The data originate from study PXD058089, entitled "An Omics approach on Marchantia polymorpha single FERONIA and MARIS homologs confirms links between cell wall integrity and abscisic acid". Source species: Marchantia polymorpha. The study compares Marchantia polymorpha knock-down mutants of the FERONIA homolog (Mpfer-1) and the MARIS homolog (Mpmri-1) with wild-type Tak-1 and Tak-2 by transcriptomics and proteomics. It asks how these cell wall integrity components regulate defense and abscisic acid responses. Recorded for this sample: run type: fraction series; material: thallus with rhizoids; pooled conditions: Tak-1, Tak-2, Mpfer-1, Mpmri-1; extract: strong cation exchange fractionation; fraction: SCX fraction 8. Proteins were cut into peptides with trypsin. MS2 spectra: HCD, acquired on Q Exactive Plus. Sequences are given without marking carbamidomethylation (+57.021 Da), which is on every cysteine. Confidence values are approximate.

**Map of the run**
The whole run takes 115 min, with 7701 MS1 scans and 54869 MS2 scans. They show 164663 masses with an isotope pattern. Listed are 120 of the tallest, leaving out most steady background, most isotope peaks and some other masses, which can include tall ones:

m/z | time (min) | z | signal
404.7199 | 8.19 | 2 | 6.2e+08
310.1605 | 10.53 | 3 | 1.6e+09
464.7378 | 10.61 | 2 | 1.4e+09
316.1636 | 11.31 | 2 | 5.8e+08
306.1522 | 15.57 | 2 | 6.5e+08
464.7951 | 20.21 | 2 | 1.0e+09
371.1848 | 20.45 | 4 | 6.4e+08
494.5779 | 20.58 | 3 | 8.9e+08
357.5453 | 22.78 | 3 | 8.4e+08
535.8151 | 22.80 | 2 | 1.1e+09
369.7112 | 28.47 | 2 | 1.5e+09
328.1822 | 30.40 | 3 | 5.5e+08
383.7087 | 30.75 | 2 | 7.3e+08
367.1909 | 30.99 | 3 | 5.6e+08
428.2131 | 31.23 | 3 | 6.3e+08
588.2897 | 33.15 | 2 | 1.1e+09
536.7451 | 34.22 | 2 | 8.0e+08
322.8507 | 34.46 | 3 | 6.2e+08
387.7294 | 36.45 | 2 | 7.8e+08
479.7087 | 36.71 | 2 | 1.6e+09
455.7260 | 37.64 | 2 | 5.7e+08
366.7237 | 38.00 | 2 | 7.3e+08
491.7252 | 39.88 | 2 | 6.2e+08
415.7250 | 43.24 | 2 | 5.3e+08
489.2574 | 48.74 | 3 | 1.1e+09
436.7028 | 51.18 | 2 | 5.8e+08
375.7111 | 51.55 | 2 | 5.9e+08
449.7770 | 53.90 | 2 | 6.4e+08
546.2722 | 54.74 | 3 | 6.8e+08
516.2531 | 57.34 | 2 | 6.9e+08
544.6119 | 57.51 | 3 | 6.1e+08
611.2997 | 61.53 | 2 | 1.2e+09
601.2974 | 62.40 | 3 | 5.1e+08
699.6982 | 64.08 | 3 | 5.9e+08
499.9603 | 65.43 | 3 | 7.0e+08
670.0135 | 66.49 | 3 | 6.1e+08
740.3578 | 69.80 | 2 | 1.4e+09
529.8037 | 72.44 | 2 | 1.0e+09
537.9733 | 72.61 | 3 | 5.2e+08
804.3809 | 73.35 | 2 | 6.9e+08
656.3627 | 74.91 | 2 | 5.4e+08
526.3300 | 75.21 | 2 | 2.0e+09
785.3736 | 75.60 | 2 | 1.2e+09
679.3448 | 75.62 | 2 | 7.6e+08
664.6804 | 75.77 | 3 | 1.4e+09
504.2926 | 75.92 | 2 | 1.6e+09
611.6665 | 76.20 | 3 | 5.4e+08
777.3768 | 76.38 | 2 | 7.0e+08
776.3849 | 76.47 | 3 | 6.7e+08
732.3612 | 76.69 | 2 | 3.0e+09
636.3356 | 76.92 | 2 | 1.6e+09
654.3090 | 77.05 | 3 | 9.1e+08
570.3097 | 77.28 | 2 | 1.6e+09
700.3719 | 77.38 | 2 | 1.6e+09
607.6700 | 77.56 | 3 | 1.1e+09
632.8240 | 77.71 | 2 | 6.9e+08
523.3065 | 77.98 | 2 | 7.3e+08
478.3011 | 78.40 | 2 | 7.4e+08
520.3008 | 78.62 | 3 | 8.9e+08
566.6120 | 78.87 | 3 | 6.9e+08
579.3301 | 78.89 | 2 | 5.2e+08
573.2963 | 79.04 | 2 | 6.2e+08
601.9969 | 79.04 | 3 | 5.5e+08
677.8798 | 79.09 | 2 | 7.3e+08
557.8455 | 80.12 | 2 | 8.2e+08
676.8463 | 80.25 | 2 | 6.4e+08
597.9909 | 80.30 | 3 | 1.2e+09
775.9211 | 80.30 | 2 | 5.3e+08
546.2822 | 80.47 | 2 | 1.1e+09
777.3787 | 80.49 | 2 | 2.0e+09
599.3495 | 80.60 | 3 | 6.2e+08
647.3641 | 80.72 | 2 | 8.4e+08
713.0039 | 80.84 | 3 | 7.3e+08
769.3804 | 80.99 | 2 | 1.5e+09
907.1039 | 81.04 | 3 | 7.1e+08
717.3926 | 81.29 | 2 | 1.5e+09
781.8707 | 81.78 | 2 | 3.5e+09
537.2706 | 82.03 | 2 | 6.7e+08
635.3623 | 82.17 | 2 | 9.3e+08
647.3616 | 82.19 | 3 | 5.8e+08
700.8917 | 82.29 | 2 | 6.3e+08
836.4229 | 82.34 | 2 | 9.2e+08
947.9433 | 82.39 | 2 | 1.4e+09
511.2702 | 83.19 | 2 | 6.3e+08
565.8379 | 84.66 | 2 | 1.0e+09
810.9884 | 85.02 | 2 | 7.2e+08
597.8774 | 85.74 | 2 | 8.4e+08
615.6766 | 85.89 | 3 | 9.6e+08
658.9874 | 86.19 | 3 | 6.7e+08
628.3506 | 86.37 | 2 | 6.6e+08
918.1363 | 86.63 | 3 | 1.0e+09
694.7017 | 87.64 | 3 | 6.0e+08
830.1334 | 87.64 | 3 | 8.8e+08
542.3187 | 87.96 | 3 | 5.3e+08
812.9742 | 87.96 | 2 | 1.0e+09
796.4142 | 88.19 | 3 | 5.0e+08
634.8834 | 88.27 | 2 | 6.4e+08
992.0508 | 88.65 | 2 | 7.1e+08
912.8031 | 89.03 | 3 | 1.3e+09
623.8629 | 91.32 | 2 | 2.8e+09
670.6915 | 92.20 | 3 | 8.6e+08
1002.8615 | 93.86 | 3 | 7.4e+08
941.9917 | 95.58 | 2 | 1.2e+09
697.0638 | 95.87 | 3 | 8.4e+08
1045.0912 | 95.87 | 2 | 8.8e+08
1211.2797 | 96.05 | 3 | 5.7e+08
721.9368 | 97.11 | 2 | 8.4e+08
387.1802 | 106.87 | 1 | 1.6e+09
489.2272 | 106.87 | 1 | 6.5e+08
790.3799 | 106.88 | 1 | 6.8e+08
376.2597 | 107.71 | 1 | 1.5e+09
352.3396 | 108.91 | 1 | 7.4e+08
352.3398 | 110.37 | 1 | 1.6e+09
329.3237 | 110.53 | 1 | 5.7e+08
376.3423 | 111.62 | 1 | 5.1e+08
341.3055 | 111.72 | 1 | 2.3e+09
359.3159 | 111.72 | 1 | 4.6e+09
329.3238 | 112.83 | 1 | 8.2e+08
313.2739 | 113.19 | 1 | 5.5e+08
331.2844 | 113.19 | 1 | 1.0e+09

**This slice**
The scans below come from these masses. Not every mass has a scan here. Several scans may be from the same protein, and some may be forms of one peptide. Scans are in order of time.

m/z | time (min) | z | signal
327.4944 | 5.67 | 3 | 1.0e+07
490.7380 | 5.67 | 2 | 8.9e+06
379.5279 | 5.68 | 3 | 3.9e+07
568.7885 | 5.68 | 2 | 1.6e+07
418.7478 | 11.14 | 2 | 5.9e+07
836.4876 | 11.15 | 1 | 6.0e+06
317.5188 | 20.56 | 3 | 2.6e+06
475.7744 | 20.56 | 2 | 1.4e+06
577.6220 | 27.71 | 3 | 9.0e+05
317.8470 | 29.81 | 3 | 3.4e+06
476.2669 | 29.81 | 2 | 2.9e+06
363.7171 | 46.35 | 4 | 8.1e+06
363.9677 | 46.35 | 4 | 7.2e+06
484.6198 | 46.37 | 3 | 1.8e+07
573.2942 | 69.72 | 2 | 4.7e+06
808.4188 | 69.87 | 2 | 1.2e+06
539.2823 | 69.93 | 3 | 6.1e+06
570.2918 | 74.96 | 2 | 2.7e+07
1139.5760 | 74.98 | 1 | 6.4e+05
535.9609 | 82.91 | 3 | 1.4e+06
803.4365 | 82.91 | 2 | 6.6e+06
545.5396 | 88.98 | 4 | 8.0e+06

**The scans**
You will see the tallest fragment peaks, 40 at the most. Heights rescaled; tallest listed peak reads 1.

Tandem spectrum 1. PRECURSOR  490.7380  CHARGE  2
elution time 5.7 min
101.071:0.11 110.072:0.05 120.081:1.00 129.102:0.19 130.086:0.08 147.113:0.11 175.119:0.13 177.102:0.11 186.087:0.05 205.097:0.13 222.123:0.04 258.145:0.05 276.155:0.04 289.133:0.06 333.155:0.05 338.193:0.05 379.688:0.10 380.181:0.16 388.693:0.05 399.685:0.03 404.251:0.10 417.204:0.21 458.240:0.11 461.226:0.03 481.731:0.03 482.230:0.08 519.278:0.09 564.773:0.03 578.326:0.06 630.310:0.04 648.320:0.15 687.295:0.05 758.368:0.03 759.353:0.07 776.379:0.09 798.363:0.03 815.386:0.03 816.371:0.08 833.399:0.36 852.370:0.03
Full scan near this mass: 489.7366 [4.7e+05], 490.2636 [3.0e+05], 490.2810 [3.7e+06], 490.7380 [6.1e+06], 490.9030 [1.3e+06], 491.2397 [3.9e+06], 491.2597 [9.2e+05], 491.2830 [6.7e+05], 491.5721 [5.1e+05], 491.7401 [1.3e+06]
Annotation: 147.113 y1 +K, 276.155 y2 +E, 404.251 y3 +K, 519.278 y4 +D, 648.320 y5 +E, 776.379 y6 +Q, 388.693 y6^2, 833.399 y7 +G, 417.204 y7^2, 205.097 b2 +FG, 333.155 b3 +Q, 129.102 y1-18, 130.086 y1-17, 258.145 y2-18, 630.310 y5-18, 758.368 y6-18, 759.353 y6-17, 379.688 y6-18^2, 380.181 y6-17^2, 815.386 y7-18, 816.371 y7-17, 177.102 a2, 481.731 prec-18^2, 482.230 prec-17^2, 186.087 int(GQ), 101.071 Q immonium, 120.081 F immonium
Peptide: FGQEDKEK [near certain, 99%]
From: Uncharacterized protein (AXG93_1409s1230, A0A176WKT2)

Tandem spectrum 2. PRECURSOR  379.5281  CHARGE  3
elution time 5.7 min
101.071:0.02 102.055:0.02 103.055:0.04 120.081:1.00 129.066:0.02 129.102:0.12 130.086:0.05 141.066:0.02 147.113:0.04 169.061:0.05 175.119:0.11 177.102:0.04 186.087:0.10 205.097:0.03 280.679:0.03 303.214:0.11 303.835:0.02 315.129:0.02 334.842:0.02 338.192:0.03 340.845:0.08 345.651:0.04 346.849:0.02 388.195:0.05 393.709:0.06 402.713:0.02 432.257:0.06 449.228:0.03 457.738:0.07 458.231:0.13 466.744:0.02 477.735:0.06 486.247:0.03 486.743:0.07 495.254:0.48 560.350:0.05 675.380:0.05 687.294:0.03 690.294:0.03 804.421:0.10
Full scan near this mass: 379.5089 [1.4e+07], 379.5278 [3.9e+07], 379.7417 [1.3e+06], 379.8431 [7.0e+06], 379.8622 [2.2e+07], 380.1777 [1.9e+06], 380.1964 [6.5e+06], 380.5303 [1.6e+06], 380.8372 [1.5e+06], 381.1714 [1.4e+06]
Relative to scan 1, this peptide measures about 156.10 Da heavier. The peaks in common include that scan's b2. Moved by the same mass: that scan's y1 to 303.214 (y2 here), y2 to 432.257 (y3 here), y3 to 560.350 (y4 here), y4 to 675.380 (y5 here), y5 to 804.421 (y6 here).
Annotation: 175.119 y1 +R, 303.214 y2 +K, 432.257 y3 +E, 560.350 y4 +K, 280.679 y4^2, 675.380 y5 +D, 338.192 y5^2, 804.421 y6 +E, 402.713 y6^2, 466.744 y7^2 +Q, 495.254 y8^2 +G, 205.097 b2 +FG, 393.709 y6-18^2, 457.738 y7-18^2, 458.231 y7-17^2, 486.247 y8-18^2, 486.743 y8-17^2, 177.102 a2, 186.087 int(GQ), 315.129 int(GQE), 101.071 Q immonium, 102.055 E immonium, 120.081 F immonium
Peptide: FGQEDKEKR [near certain, 99%]
From: Uncharacterized protein (AXG93_1409s1230, A0A176WKT2)

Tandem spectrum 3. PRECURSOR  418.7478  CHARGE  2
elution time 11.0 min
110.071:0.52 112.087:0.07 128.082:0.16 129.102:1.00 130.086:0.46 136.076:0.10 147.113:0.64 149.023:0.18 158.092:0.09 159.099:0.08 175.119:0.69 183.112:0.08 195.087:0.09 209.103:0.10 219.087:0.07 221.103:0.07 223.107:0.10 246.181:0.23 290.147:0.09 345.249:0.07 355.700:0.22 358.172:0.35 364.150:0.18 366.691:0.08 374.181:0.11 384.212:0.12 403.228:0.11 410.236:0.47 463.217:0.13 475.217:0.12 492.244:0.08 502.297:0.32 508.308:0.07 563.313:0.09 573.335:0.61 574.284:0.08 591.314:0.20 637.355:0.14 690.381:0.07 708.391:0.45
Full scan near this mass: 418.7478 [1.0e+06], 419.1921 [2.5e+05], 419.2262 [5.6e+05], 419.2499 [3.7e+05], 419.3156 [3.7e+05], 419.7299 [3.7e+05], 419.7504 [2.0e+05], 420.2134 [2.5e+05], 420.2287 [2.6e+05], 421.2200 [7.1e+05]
Annotation: 147.113 y1 +K, 246.181 y2 +V, 345.249 y3 +V, 508.308 y4 +Y, 637.355 y5 +E, 708.391 y6 +A, 492.244 b4, 591.314 b5 +V, 690.381 b6 +V, 129.102 y1-18, 130.086 y1-17, 183.112 b2-17, 475.217 b4-17, 574.284 b5-17, 410.236 prec-17^2, 364.150 int(AEY), 463.217 int(AEYV), 136.076 Y immonium
Peptide: KAEYVVK [near certain, 99%]
From: Chalcone-flavonone isomerase family protein (Mp_6g05290, A0AAF6BNR7)

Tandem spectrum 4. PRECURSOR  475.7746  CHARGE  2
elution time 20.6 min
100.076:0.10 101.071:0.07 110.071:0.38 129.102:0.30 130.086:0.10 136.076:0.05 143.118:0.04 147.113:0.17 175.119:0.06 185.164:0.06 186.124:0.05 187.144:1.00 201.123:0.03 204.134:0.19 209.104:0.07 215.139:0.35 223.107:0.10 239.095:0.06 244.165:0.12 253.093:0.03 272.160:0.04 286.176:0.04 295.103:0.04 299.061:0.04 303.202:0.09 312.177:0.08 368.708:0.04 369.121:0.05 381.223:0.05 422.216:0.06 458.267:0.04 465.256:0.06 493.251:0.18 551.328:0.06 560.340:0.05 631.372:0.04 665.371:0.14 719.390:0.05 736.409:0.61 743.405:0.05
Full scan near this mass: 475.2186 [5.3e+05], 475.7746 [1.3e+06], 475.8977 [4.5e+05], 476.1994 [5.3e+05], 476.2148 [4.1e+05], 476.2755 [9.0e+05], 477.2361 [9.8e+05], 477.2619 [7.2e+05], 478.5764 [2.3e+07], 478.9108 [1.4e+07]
Annotation: 147.113 y1 +K, 244.165 y2 +P, 381.223 y3 +H, 551.328 y5 +GL, 665.371 y6 +N, 736.409 y7 +A, 368.708 y7^2, 215.139 b2 +TL, 286.176 b3 +A, 129.102 y1-18, 130.086 y1-17, 187.144 a2, 422.216 int(NGLH), 110.071 H immonium
Peptide: TLANGLHPK [near certain, 99%]
From: Chalcone-flavonone isomerase family protein (Mp_6g05290, A0AAF6BNR7)

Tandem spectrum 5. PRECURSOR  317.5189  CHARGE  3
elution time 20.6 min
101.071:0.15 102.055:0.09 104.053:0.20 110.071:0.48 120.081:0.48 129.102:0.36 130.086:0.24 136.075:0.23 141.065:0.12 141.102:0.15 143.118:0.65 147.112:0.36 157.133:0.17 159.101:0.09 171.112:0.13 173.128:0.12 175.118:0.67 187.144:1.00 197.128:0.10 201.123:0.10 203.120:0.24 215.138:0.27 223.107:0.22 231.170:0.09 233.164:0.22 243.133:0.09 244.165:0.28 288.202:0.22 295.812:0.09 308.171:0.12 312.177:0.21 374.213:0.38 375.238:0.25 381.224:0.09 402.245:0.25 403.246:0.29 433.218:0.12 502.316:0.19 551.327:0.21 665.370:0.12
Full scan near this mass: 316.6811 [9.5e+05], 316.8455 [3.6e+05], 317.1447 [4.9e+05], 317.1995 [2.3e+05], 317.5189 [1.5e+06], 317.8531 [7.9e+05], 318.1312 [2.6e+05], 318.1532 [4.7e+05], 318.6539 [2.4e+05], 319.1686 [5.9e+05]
Same neutral mass as scan 4, in a different charge state and at about the same time. Recurring here: scan 4's b2, y1, y2, y3, y5 and y6.
Annotation: 147.112 y1 +K, 244.165 y2 +P, 381.224 y3 +H, 551.327 y5 +GL, 665.370 y6 +N, 215.138 b2 +TL, 129.102 y1-18, 130.086 y1-17, 197.128 b2-18, 187.144 a2, 308.171 int(GLH), 110.071 H immonium
Peptide: TLANGLHPK [near certain, 99%]
From: Chalcone-flavonone isomerase family protein (Mp_6g05290, A0AAF6BNR7)

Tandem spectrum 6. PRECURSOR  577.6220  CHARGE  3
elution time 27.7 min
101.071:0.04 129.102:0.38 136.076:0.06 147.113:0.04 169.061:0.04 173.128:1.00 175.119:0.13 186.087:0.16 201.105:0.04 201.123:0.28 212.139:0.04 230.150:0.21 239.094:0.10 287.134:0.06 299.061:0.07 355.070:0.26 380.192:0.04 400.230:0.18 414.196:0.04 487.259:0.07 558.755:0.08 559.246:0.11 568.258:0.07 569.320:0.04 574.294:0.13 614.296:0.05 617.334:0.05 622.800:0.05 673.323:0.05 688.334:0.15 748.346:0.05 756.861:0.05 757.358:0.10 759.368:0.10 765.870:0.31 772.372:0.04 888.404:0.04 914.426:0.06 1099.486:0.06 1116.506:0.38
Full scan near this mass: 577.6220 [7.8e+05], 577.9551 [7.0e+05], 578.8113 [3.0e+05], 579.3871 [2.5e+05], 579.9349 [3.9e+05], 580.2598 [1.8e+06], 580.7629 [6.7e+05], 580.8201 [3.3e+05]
Annotation: 175.119 y1 +R, 400.230 y3 +PQ, 574.294 y5 +SS, 688.334 y6 +N, 759.368 y7 +A, 380.192 y7^2, 888.404 y8 +E, 1116.506 y10 +PM, 558.755 y10^2, 673.323 y12^2 +TK, 765.870 y14^2 +GQ, 201.123 b2 +SL, 487.259 b5 +GQT, 622.800 b12^2, 1099.486 y10-17, 756.861 y14-18^2, 757.358 y14-17^2, 614.296 b12-17^2, 173.128 a2, 230.150 a3, 186.087 int(GQ), 287.134 int(GQT), 101.071 Q immonium
Peptide: SLGQTKPMEANSSPQR [near certain, 99%]
From: tRNA pseudouridine(55) synthase (AXG93_2396s1510, A0A176VD04)

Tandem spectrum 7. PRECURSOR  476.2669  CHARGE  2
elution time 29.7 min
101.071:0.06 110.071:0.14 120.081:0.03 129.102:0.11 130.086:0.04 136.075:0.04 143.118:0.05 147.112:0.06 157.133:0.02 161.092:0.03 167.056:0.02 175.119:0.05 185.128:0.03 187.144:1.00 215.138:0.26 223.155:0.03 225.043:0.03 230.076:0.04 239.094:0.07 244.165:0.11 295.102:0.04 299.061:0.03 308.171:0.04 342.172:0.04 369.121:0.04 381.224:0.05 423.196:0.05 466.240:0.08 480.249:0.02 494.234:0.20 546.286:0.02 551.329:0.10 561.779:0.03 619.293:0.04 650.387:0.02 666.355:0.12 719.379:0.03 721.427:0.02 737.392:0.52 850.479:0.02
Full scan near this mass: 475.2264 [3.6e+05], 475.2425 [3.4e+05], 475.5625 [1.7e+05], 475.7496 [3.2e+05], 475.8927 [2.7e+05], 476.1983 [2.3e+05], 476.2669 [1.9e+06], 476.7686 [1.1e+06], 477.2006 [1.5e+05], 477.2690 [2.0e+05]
Against scan 5, the neutral mass is about 0.98 Da heavier. Recurring here: scan 5's b2, y1, y2, y3 and y5. Moved by the same mass: scan 5's y6 to 666.355.
Annotation: 147.112 y1 +K, 244.165 y2 +P, 381.224 y3 +H, 551.329 y5 +GL, 666.355 y6 +N[+0.9840], 737.392 y7 +A, 850.479 y8 +L, 215.138 b2 +TL, 129.102 y1-18, 130.086 y1-17, 187.144 a2, 157.133 int(LA-28), 185.128 int(LA), 308.171 int(GLH), 423.196 int(N[+0.9840]GLH), 110.071 H immonium
Peptide: TLAN[+0.9840]GLHPK [near certain, 99%]
From: Chalcone-flavonone isomerase family protein (Mp_6g05290, A0AAF6BNR7)

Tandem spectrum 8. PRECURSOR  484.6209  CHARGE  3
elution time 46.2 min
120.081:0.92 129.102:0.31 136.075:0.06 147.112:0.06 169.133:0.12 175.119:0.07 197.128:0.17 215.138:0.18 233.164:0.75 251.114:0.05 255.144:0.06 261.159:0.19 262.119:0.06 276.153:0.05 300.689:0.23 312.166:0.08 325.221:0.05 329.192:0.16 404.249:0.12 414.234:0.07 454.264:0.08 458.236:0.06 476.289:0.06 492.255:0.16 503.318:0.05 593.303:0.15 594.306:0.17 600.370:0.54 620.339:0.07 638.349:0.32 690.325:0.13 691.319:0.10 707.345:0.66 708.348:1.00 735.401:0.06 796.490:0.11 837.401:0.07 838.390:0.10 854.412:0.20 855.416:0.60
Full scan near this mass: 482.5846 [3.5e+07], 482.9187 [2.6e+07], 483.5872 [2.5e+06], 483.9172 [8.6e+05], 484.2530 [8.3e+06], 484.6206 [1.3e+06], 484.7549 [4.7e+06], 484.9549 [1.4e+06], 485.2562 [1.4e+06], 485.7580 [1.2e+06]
Annotation: 147.112 y1 +K, 276.153 y2 +E, 404.249 y3 +K, 503.318 y4 +V, 600.370 y5 +P, 300.689 y5^2, 796.490 y7 +PV, 129.102 y1-18, 638.349 b6-18, 735.401 b7-18, 215.138 a2, 325.221 int(KVP), 414.234 int(ADKV), 454.264 int(PVKE)
Peptide: ELADKVPVPVKEK [near certain, 99%]
From: Uncharacterized protein (AXG93_1409s1230, A0A176WKT2)

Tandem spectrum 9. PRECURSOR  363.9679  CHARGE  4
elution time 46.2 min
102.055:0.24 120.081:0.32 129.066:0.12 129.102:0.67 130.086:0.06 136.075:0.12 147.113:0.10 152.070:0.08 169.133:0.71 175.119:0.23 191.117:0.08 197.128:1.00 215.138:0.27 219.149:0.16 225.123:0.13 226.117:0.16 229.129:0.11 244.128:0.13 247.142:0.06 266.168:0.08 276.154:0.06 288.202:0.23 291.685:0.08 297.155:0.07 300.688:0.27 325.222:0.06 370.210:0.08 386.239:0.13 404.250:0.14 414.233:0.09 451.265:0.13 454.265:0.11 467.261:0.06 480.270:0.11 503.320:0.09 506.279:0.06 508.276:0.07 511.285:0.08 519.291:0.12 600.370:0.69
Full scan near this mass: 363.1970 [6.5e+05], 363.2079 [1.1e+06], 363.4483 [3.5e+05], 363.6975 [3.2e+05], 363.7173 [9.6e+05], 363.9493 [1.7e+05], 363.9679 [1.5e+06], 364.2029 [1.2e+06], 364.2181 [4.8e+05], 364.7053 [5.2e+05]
Annotation: 147.113 y1 +K, 276.154 y2 +E, 404.250 y3 +K, 503.320 y4 +V, 600.370 y5 +P, 300.688 y5^2, 266.168 y7^3 +PV, 129.102 y1-18, 130.086 y1-17, 386.239 y3-18, 291.685 y5-18^2, 225.123 b2-18, 102.055 a1, 215.138 a2, 325.222 int(KVP), 414.233 int(ADKV), 454.265 int(PVKE)
Peptide: ELADKVPVPVKEK via the M+1 peak [near certain, 99%]
From: Uncharacterized protein (AXG93_1409s1230, A0A176WKT2)

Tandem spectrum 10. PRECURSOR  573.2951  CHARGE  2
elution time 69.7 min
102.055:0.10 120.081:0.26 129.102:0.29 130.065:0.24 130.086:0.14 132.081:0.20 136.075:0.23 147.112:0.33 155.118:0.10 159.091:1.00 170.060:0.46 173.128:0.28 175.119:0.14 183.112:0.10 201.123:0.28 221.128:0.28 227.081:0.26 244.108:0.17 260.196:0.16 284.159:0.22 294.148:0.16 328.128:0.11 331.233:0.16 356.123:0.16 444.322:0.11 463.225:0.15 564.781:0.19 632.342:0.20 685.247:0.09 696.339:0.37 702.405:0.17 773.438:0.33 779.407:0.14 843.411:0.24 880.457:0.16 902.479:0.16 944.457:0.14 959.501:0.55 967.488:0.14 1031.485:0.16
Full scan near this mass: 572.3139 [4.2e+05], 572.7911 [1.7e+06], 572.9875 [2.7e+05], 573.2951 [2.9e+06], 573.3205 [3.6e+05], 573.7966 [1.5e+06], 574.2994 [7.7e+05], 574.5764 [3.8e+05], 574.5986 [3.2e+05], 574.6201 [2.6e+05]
Annotation: 147.112 y1 +K, 260.196 y2 +L, 331.233 y3 +A, 702.405 y6 +EEL, 773.438 y7 +A, 902.479 y8 +E, 959.501 y9 +G, 244.108 b2 +WG, 129.102 y1-18, 130.086 y1-17, 564.781 prec-17^2, 102.055 E immonium, 159.091 W immonium
Peptide: WGEAEELALK [near certain, 99%]
From: Chalcone-flavonone isomerase family protein (Mp_6g05290, A0AAF6BNR7)

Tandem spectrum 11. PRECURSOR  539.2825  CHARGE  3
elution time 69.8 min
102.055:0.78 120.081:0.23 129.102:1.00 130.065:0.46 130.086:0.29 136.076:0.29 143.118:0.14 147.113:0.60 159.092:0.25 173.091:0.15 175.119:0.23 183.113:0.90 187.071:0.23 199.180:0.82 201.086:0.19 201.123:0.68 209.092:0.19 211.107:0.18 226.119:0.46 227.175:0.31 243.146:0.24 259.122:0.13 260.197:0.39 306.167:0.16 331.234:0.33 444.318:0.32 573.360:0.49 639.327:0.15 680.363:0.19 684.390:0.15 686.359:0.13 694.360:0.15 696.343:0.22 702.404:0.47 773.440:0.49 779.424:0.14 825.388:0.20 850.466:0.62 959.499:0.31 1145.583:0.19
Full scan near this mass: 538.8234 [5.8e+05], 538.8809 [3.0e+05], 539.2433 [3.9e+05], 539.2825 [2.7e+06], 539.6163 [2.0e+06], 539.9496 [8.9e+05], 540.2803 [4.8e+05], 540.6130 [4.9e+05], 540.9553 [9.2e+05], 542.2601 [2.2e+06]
Compared with scan 10, the neutral mass is about 470.25 Da heavier. Shared peaks include that scan's y1, y2, y3, y6, y7 and y9.
Annotation: 147.113 y1 +K, 260.197 y2 +L, 331.234 y3 +A, 444.318 y4 +L, 573.360 y5 +E, 702.404 y6 +E, 773.440 y7 +A, 959.499 y9 +GE, 1145.583 y10 +W, 694.360 y12^2 +NK, 129.102 y1-18, 130.086 y1-17, 684.390 y6-18, 211.107 b2-18, 639.327 b5-18, 696.343 b6-18, 825.388 b7-18, 102.055 a1, 201.123 a2, 173.091 int(EA-28), 187.071 int(GE), 201.086 int(EA), 243.146 int(NK), 159.092 W immonium
Peptide: EVNKWGEAEELALK [near certain, 99%]
From: Chalcone-flavonone isomerase family protein (Mp_6g05290, A0AAF6BNR7)

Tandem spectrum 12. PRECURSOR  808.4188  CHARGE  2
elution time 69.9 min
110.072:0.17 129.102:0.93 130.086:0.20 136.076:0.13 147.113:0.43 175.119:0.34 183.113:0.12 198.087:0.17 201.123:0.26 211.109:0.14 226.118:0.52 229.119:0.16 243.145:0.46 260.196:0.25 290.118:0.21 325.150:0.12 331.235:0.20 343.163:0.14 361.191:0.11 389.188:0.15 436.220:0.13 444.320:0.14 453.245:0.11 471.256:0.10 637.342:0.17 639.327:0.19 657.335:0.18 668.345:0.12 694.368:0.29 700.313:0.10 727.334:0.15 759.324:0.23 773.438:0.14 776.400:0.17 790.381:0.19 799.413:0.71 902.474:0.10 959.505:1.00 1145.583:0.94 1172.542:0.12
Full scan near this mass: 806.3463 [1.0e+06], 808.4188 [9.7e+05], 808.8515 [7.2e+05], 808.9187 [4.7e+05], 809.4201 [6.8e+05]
The same neutral mass as scan 11, at another charge and at about the same time. The peaks in common include that scan's y1, y2, y3, y4, y7, y9, y10 and y12^2.
Annotation: 147.113 y1 +K, 260.196 y2 +L, 331.235 y3 +A, 444.320 y4 +L, 773.438 y7 +AEE, 902.474 y8 +E, 959.505 y9 +G, 1145.583 y10 +W, 637.342 y11^2 +K, 694.368 y12^2 +N, 229.119 b2 +EV, 343.163 b3 +N, 471.256 b4 +K, 657.335 b5 +W, 1172.542 b10, 129.102 y1-18, 130.086 y1-17, 211.109 b2-18, 325.150 b3-18, 453.245 b4-18, 639.327 b5-18, 201.123 a2, 799.413 prec-18^2, 243.145 int(NK)
Peptide: EVNKWGEAEELALK [near certain, 99%]
From: Chalcone-flavonone isomerase family protein (Mp_6g05290, A0AAF6BNR7)

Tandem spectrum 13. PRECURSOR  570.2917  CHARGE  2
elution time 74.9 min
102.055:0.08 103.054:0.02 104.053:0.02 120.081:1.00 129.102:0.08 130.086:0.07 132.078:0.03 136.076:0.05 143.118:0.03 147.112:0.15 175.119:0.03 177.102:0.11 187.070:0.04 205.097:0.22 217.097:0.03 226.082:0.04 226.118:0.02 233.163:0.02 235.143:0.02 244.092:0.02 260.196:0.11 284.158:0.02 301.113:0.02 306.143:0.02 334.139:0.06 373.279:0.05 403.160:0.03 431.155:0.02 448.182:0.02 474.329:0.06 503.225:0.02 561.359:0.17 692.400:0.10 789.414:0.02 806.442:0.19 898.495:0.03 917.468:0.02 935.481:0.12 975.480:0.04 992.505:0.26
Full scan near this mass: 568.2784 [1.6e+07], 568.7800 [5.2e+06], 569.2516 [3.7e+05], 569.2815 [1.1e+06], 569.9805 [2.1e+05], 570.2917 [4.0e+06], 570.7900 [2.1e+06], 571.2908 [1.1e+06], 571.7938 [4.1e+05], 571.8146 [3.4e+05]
Annotation: 147.112 y1 +K, 260.196 y2 +L, 373.279 y3 +L, 474.329 y4 +T, 561.359 y5 +S, 692.400 y6 +M, 806.442 y7 +N, 935.481 y8 +E, 992.505 y9 +G, 205.097 b2 +FG, 334.139 b3 +E, 448.182 b4 +N, 129.102 y1-18, 130.086 y1-17, 789.414 y7-17, 917.468 y8-18, 975.480 y9-17, 431.155 b4-17, 177.102 a2, 306.143 a3, 187.070 int(GE), 226.082 int(EN-18), 244.092 int(EN), 301.113 int(GEN), 102.055 E immonium, 104.053 M immonium, 120.081 F immonium
Peptide: FGENMSTLLK [near certain, 99%]
From: Chalcone-flavonone isomerase family protein (Mp_6g05290, A0AAF6BNR7)

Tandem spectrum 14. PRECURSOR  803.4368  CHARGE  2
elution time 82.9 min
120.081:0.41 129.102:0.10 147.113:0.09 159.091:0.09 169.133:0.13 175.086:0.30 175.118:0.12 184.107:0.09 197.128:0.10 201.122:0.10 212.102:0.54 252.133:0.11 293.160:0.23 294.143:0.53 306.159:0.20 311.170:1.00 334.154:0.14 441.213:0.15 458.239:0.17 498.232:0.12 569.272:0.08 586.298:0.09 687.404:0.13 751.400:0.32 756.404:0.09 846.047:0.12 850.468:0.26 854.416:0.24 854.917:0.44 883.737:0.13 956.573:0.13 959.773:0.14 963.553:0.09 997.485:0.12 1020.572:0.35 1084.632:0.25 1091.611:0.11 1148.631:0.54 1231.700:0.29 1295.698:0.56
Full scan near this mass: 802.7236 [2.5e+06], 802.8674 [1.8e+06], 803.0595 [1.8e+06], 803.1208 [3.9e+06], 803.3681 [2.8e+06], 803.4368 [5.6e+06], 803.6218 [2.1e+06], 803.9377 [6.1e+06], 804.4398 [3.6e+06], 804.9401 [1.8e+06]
Annotation: 147.113 y1 +K, 751.400 y7, 850.468 y8 +V, 963.553 y9 +L, 1020.572 y10 +G, 1091.611 y11 +A, 1148.631 y12 +G, 1295.698 y13 +F, 212.102 b2 +NP, 311.170 b3 +V, 458.239 b4 +F, 586.298 b6 +GA, 756.404 b8 +GL, 129.102 y1-18, 687.404 y7-64, 956.573 y10-64, 1084.632 y12-64, 1231.700 y13-64, 293.160 b3-18, 294.143 b3-17, 441.213 b4-17, 498.232 b5-17, 569.272 b6-17, 184.107 a2, 169.133 int(PV-28), 197.128 int(PV), 201.122 int(LS), 120.081 F immonium
Peptide: NPVFGAGLVGTM[+15.9949]LSVK [near certain, 99%]
From: Chalcone-flavonone isomerase family protein (Mp_6g05290, A0AAF6BNR7)

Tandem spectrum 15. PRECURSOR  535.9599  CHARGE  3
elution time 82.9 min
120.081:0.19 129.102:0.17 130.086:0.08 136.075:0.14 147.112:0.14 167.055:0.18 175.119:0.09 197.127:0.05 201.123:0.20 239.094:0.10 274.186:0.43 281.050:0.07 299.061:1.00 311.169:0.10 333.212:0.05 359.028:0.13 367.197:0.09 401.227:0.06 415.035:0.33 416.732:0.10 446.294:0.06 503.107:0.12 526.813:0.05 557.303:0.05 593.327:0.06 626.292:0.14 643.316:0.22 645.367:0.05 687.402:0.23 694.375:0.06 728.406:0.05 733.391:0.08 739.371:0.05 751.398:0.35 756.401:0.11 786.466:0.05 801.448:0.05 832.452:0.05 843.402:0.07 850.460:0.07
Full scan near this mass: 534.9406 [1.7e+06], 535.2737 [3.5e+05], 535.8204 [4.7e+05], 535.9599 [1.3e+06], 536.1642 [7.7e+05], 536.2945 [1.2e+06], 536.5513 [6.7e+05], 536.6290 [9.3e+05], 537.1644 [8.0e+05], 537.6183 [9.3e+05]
Same neutral mass as scan 14, in a different charge state and at about the same time. Recurring here: scan 14's b3, b8, y1, y7 and y8.
Annotation: 147.112 y1 +K, 333.212 y3 +SV, 446.294 y4 +L, 593.327 y5 +M[+15.9949], 694.375 y6 +T, 751.398 y7 +G, 850.460 y8 +V, 311.169 b3 +NPV, 643.316 b7, 756.401 b8 +L, 129.102 y1-18, 130.086 y1-17, 687.402 y7-64, 733.391 y7-18, 367.197 y7-18^2, 786.466 y8-64, 832.452 y8-18, 416.732 y8-18^2, 626.292 b7-17, 739.371 b8-17, 728.406 a8, 120.081 F immonium
Peptide: NPVFGAGLVGTM[+15.9949]LSVK [near certain, 99%]
From: Chalcone-flavonone isomerase family protein (Mp_6g05290, A0AAF6BNR7)

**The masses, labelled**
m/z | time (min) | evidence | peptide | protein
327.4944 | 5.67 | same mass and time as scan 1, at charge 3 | FGQEDKEK | Uncharacterized protein (A0A176WKT2)
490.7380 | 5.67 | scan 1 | FGQEDKEK | Uncharacterized protein (A0A176WKT2)
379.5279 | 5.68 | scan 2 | FGQEDKEKR | Uncharacterized protein (A0A176WKT2)
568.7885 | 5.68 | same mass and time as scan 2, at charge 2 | FGQEDKEKR | Uncharacterized protein (A0A176WKT2)
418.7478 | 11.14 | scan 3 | KAEYVVK | Chalcone-flavonone isomerase family protein (A0AAF6BNR7)
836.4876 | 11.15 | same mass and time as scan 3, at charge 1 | KAEYVVK | Chalcone-flavonone isomerase family protein (A0AAF6BNR7)
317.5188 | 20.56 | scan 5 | TLANGLHPK | Chalcone-flavonone isomerase family protein (A0AAF6BNR7)
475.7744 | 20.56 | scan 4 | TLANGLHPK | Chalcone-flavonone isomerase family protein (A0AAF6BNR7)
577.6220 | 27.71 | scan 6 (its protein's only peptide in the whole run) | SLGQTKPMEANSSPQR | tRNA pseudouridine(55) synthase (A0A176VD04) (rests on one peptide)
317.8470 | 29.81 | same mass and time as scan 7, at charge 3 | TLAN[+0.9840]GLHPK | Chalcone-flavonone isomerase family protein (A0AAF6BNR7)
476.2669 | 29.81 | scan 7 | TLAN[+0.9840]GLHPK | Chalcone-flavonone isomerase family protein (A0AAF6BNR7)
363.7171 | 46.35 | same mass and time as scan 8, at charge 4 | ELADKVPVPVKEK | Uncharacterized protein (A0A176WKT2)
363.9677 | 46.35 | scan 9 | ELADKVPVPVKEK via the M+1 peak | Uncharacterized protein (A0A176WKT2)
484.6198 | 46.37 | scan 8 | ELADKVPVPVKEK | Uncharacterized protein (A0A176WKT2)
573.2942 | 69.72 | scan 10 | WGEAEELALK | Chalcone-flavonone isomerase family protein (A0AAF6BNR7)
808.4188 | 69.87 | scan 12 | EVNKWGEAEELALK | Chalcone-flavonone isomerase family protein (A0AAF6BNR7)
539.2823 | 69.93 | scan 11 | EVNKWGEAEELALK | Chalcone-flavonone isomerase family protein (A0AAF6BNR7)
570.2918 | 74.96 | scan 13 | FGENMSTLLK | Chalcone-flavonone isomerase family protein (A0AAF6BNR7)
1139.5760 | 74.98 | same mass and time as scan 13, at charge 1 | FGENMSTLLK | Chalcone-flavonone isomerase family protein (A0AAF6BNR7)
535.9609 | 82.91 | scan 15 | NPVFGAGLVGTM[+15.9949]LSVK | Chalcone-flavonone isomerase family protein (A0AAF6BNR7)
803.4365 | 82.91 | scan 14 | NPVFGAGLVGTM[+15.9949]LSVK | Chalcone-flavonone isomerase family protein (A0AAF6BNR7)
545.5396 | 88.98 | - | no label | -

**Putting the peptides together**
- Scans 1, 2, 8 and 9: 3 peptides of Uncharacterized protein (AXG93_1409s1230, A0A176WKT2). These scans cover residues 592-600 and 622-634 of its 711 residues.
- Scans 3, 4, 5, 7, 10, 11, 12, 13, 14 and 15: 6 peptides of Chalcone-flavonone isomerase family protein (Mp_6g05290, A0AAF6BNR7). These scans cover residues 38-46, 171-184, 223-245 and 255-264 of its 279 residues.